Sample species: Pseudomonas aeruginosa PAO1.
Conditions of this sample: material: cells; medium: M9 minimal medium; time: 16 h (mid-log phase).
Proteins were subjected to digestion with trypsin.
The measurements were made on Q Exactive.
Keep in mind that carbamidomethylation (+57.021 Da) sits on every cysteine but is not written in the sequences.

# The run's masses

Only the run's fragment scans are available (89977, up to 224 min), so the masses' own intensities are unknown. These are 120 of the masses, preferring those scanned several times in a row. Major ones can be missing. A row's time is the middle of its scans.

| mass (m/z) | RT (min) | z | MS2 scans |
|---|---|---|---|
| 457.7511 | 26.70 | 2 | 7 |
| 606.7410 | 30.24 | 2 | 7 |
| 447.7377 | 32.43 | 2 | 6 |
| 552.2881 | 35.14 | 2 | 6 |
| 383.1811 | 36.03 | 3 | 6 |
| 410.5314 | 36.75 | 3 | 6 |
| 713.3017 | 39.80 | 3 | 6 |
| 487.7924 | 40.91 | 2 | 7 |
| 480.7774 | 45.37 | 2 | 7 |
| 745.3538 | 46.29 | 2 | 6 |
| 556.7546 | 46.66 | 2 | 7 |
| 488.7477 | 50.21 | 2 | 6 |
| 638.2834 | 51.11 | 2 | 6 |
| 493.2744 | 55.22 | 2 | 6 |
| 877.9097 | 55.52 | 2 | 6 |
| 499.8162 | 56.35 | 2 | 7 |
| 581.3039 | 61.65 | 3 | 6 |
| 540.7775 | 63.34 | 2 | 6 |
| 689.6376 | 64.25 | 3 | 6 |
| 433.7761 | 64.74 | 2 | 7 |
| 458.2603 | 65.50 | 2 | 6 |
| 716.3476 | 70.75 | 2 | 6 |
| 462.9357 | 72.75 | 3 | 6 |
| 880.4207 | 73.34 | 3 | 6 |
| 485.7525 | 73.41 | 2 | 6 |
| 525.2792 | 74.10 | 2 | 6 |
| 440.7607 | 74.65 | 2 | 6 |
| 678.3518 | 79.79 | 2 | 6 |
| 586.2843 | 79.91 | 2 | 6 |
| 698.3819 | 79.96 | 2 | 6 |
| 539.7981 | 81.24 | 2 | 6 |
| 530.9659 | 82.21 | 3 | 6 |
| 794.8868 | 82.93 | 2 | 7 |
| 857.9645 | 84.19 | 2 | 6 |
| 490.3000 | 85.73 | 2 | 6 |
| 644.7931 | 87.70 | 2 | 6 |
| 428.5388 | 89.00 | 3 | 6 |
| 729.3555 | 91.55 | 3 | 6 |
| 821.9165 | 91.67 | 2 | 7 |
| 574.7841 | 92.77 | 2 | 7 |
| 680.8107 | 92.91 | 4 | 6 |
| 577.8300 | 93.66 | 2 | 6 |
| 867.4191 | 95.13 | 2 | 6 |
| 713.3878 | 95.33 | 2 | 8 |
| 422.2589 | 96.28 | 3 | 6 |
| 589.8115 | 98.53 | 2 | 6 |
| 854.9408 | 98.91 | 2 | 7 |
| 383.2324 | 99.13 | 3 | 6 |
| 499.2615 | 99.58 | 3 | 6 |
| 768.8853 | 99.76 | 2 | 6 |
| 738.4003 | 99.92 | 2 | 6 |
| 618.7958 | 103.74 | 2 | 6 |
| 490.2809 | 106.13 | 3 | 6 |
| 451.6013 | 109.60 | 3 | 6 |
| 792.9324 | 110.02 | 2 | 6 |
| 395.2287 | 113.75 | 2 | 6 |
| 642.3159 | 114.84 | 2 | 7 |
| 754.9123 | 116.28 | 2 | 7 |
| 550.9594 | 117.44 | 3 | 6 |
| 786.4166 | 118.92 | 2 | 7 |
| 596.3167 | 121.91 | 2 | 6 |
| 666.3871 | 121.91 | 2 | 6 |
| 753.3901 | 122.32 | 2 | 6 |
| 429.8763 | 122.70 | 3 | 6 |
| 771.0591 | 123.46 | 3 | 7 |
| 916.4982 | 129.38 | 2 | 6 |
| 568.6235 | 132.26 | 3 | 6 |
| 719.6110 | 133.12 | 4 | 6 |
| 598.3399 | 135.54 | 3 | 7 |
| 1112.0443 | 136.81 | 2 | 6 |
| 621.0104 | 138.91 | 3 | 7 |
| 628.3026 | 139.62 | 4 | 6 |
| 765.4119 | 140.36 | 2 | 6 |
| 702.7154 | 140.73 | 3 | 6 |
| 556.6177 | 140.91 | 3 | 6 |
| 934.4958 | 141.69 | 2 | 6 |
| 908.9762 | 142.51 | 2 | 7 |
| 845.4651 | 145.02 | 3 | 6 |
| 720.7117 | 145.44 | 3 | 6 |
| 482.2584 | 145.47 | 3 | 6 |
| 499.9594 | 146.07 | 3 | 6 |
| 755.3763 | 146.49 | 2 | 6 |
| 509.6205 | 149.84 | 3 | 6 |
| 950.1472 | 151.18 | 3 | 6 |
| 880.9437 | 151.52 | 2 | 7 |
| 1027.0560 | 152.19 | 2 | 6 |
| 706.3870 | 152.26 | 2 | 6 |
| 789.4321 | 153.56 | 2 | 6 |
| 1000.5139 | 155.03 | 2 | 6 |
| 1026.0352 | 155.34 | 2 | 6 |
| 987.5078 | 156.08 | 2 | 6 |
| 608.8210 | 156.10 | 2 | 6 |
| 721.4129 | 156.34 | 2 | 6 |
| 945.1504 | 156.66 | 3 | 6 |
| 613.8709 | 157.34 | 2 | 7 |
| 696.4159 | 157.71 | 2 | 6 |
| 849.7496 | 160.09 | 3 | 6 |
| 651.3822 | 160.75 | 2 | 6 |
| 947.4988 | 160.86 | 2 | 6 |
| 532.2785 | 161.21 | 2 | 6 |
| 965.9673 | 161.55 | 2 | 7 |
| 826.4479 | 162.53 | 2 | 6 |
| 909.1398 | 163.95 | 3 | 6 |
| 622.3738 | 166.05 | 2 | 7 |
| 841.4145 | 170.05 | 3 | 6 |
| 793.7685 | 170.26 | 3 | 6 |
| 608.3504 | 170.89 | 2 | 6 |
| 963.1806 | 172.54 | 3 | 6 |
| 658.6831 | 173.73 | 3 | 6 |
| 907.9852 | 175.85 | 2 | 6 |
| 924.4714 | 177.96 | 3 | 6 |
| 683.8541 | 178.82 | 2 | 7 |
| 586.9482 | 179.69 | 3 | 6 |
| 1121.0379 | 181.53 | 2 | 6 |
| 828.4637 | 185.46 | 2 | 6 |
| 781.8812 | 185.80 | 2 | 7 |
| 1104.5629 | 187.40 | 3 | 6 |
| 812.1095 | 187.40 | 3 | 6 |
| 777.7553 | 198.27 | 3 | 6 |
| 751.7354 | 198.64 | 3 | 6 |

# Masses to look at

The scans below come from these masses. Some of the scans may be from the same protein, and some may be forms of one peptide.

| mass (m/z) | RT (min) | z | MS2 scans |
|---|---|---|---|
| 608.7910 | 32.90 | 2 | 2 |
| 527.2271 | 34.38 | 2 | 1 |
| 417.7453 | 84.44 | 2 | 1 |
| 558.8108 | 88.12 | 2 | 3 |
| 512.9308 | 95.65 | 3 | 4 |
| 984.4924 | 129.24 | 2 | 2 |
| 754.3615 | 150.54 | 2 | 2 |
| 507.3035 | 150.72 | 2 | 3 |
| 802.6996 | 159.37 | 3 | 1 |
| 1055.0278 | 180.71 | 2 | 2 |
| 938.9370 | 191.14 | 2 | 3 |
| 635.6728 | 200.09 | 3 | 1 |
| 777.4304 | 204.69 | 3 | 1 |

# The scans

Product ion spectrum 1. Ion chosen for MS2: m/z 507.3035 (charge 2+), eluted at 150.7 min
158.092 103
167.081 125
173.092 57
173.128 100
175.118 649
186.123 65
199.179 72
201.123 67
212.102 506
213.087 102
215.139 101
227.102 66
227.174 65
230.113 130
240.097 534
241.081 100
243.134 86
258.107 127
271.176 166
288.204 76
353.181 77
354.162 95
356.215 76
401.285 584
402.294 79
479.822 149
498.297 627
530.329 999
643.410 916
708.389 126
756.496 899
Assigned peaks: y1 +R 175.118 | y2 +L 288.204 | y3 +L 401.285 | y4 +E 530.329 | y5 +L 643.410 | y6 +L 756.496 | b2 +QE 258.107 | y1-NH3 158.092 | y2-NH3 271.176 | b2-H2O 240.097 | b2-NH3 241.081 | b3-H2O 353.181 | b3-NH3 354.162 | b6-H2O 708.389 | a2 230.113 | p-H2O^2+ 498.297 | LL-CO internal 199.179 | EL-CO internal 215.139 | LL internal 227.174 | EL internal 243.134 | ELL internal 356.215
Top candidate: QELLELLR
Estimated probability: 99%

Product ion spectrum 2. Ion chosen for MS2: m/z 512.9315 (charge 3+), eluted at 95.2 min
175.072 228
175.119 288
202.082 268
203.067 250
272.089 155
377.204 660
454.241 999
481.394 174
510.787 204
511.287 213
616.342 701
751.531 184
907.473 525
Assigned peaks: y1 +R 175.119 | y6 616.342 | y7^2+ +H 377.204 | y9 +PG 907.473 | y9^2+ 454.241 | y10^2+ +L 510.787 | b2 +DS 203.067 | b3-H2O 272.089 | a2 175.072 | SN internal 202.082 | y10^2+ isotope 511.287
Top candidate: DSSNLLPGHGGVLDR
Estimated probability: 90%

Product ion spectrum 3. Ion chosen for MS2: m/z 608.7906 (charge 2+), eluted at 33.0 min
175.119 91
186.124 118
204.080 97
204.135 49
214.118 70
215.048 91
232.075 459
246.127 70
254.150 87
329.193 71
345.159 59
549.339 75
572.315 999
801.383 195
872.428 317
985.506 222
Assigned peaks: y1 +R 175.119 | y5 572.315 | y7 +ND 801.383 | y8 +A 872.428 | y9 +L 985.506 | b2 +AC 232.075 | b3 +L 345.159 | y3-H2O 329.193 | a2 204.080
Top candidate: ACLANDPQATR
Estimated probability: 99%

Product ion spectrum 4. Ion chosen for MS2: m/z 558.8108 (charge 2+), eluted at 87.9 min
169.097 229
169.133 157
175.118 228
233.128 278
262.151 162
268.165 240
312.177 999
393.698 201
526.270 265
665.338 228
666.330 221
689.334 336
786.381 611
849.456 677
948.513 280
Assigned peaks: y1 +R 175.118 | y6 665.338 | y8 +AL 849.456 | b2 +AP 169.097 | b3 +V 268.165
Top candidate: APVALGSQAFR
Estimated probability: 90%

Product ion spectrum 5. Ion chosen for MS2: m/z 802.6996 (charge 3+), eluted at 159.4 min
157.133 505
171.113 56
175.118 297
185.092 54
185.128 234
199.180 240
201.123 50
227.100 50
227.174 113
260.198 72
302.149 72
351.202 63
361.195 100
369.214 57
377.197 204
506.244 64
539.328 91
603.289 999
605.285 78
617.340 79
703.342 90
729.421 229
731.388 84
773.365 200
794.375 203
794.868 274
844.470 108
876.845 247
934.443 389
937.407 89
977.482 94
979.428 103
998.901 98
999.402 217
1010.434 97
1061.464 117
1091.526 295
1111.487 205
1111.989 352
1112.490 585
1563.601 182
Assigned peaks: -
Top candidate: no reliable match

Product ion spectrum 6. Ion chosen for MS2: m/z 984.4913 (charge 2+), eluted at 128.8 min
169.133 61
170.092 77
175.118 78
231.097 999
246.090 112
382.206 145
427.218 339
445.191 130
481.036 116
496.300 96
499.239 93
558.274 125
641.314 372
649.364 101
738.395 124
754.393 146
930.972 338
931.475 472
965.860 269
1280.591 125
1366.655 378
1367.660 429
Assigned peaks: -
Top candidate: none found

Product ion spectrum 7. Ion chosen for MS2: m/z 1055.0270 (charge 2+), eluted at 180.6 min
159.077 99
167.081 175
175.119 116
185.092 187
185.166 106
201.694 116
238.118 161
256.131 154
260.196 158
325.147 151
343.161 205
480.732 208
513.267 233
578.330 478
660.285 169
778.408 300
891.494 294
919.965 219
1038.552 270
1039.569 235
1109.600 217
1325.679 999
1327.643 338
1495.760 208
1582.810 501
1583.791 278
Assigned peaks: y2 +LK 260.196 | y5 +NGF 578.330 | y7 +AE 778.408 | y8 +L 891.494 | y9 +F 1038.552 | y10 +A 1109.600 | y12 +SE 1325.679 | y14 +GI 1495.760 | y15 +S 1582.810 | SA internal 159.077 | PS-H2O internal 167.081 | PS internal 185.092 | PSA-H2O internal 238.118 | PSA internal 256.131 | PSAS internal 343.161 | PSASGI internal 513.267
Top candidate: AAEPSASGISEAFLAENGFLK
Estimated probability: 90%

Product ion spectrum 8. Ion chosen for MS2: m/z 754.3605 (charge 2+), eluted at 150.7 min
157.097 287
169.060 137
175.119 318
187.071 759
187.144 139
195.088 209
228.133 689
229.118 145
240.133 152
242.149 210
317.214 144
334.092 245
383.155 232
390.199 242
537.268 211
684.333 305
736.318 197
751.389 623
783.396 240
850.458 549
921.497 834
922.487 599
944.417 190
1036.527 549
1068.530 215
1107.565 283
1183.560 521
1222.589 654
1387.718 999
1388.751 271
Assigned peaks: y1 +R 175.119 | y6 751.389 | y7 +V 850.458 | y8 +A 921.497 | y9 +D 1036.527 | y10 +A 1107.565 | y11 +D 1222.589 | b2 +EG 187.071 | b2-H2O 169.060 | b4-H2O 383.155 | GV internal 157.097
Top candidate: EGVDADAVNAFMLR
Estimated probability: 99%

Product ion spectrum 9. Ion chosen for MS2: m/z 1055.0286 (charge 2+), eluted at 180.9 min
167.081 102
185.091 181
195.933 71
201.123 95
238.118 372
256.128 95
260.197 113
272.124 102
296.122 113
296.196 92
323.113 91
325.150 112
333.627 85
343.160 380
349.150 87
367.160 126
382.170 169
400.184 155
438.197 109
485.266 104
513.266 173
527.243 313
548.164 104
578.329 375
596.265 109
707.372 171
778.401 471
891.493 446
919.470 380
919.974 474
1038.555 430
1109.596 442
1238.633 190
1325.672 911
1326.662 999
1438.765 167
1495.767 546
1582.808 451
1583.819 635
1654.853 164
Same precursor as scan 7 and at about the same time. The peaks in common include scan 7's y5, y7, y8, y9, y10, y12, y14 and y15.
Assigned peaks: y2 +LK 260.197 | y5 +NGF 578.329 | y6 +E 707.372 | y7 +A 778.401 | y8 +L 891.493 | y9 +F 1038.555 | y10 +A 1109.596 | y11 +E 1238.633 | y12 +S 1325.672 | y13 +I 1438.765 | y14 +G 1495.767 | y15 +S 1582.808 | y18^2+ +PSA 919.470 | b3 +AAE 272.124 | b6 +PSA 527.243 | b5-H2O 438.197 | b7-H2O 596.265 | PS-H2O internal 167.081 | PS internal 185.091 | IS internal 201.123 | PSA-H2O internal 238.118 | PSA internal 256.128 | PSAS internal 343.160 | PSASG internal 400.184 | PSASGI internal 513.266 | y18^2+ isotope 919.974 | y15 isotope 1583.819
Top candidate: AAEPSASGISEAFLAENGFLK
Estimated probability: 99%

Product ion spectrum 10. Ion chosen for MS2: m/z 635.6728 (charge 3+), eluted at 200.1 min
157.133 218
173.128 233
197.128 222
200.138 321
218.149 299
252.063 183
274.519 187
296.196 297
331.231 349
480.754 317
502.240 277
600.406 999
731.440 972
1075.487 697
Assigned peaks: y2 +AK 218.149 | y3 +L 331.231 | y6 +GVL 600.406 | y7 +M 731.440 | b10 1075.487 | y2-H2O 200.138 | PV internal 197.128 | PVV internal 296.196
Top candidate: YPVVGESLDDVMGVLLAK
Estimated probability: 90%

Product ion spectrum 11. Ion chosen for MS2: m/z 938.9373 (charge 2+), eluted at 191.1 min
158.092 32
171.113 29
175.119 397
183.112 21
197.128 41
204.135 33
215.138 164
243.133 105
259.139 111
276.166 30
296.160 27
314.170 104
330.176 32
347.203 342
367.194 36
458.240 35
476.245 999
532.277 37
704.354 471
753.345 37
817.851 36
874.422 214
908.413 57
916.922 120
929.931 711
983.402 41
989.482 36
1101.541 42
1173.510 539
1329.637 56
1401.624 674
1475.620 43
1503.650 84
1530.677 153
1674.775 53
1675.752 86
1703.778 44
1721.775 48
Assigned peaks: -
Top candidate: unassigned

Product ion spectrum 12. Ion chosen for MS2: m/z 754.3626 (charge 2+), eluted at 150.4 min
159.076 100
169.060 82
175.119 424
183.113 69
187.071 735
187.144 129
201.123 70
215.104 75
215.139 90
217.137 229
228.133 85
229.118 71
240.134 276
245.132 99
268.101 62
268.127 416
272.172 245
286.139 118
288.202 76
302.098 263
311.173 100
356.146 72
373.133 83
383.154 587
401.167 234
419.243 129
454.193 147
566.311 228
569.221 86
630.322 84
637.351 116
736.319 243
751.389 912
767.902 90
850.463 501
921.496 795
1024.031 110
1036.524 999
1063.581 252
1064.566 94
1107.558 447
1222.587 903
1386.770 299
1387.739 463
Same precursor as scan 8 and at about the same time. The peaks in common include scan 8's b2, y1, y6, y7, y8, y9, y10 and y11.
Assigned peaks: y1 +R 175.119 | y2 +L 288.202 | y3 +M 419.243 | y4 +F 566.311 | y5 +A 637.351 | y6 +N 751.389 | y7 +V 850.463 | y8 +A 921.496 | y9 +D 1036.524 | y10 +A 1107.558 | y11 +D 1222.587 | b2 +EG 187.071 | b3 +V 286.139 | b4 +D 401.167 | b2-H2O 169.060 | b3-H2O 268.127 | b4-H2O 383.154 | b5-H2O 454.193 | b6-H2O 569.221 | a2 159.076 | VD internal 215.104 | ML-CO internal 217.137 | ML internal 245.132 | DAD internal 302.098 | DADA internal 373.133
Top candidate: EGVDADAVNAFMLR
Estimated probability: 99%

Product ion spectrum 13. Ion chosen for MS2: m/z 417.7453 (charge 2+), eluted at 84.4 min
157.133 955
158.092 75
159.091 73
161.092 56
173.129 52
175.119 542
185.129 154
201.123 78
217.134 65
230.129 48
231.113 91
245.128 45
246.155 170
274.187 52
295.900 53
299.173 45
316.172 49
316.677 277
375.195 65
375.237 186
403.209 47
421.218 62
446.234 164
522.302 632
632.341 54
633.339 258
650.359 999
Assigned peaks: y1 +R 175.119 | y2 +V 274.187 | y3 +T 375.237 | y4 +F 522.302 | y5 +Q 650.359 | b2 +AI 185.129 | y1-NH3 158.092 | y5-NH3 633.339 | y5-H2O^2+ 316.677 | a2 157.133 | TV-CO internal 173.129 | TV internal 201.123
Top candidate: AIQFTVR
Estimated probability: 99%

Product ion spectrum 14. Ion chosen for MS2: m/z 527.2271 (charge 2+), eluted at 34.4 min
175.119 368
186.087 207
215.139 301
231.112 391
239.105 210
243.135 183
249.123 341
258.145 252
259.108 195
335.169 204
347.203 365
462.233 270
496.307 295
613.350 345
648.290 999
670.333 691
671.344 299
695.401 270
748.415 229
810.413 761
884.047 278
Assigned peaks: y1 +R 175.119 | y3 +TA 347.203 | y4 +D 462.233 | y6 +AD 648.290 | b2-H2O 259.108 | a2 249.123
Top candidate: EFEADDTAR
Estimated probability: 99%

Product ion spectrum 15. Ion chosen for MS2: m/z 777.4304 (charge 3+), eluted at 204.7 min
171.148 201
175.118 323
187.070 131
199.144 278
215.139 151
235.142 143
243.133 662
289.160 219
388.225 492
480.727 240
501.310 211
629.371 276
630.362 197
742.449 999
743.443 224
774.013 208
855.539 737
Assigned peaks: y1 +R 175.118 | y2 +N 289.160 | y3 +V 388.225 | y4 +L 501.310 | y5 +Q 629.371 | y6 +L 742.449 | y7 +L 855.539 | b2 +VV 199.144 | a2 171.148 | AD internal 187.070 | EI-CO internal 215.139 | EI internal 243.133
Top candidate: VVASSAGGASEIADFLLLQLVNR
Estimated probability: 90%

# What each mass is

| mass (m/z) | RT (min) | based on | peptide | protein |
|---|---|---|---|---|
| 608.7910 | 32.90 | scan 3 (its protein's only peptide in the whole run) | ACLANDPQATR | DUF7939 domain-containing protein (Q9HZD3) (rests on one peptide) |
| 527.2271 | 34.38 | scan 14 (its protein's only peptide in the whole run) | EFEADDTAR | Probable enoyl CoA-hydratase/isomerase (Q9HYH9) (rests on one peptide) |
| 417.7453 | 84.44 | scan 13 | AIQFTVR | ribC |
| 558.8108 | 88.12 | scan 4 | APVALGSQAFR | tssK1 |
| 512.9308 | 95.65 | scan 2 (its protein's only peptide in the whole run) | DSSNLLPGHGGVLDR | cdsA (rests on one peptide) |
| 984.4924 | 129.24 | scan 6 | unlabelled | - |
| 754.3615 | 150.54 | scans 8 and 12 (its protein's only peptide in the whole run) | EGVDADAVNAFMLR | DUF469 domain-containing protein (Q9HZG2) (rests on one peptide) |
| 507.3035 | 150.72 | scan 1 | QELLELLR | Magnesium and cobalt efflux protein CorC (Q9HX36) |
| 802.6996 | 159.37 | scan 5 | unlabelled | - |
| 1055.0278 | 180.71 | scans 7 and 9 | AAEPSASGISEAFLAENGFLK | ribC |
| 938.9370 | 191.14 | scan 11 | unlabelled | - |
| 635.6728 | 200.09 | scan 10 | YPVVGESLDDVMGVLLAK | Magnesium and cobalt efflux protein CorC (Q9HX36) |
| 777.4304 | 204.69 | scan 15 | VVASSAGGASEIADFLLLQLVNR | tssK1 |

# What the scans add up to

- Scans 1 and 10: 2 peptides of Magnesium and cobalt efflux protein CorC (PA3983, Q9HX36). These scans cover residues 29-36 and 97-114 of its 279 residues.
- Scans 4 and 15: 2 peptides of Type VI secretion system baseplate component TssK1 (tssK1, Q9I753). These scans cover residues 142-152 and 221-243 of its 444 residues.
- Scans 7, 9 and 13: 2 peptides of Riboflavin synthase (ribC, Q9HWX3). These scans cover residues 118-124 and 199-219 of its 219 residues.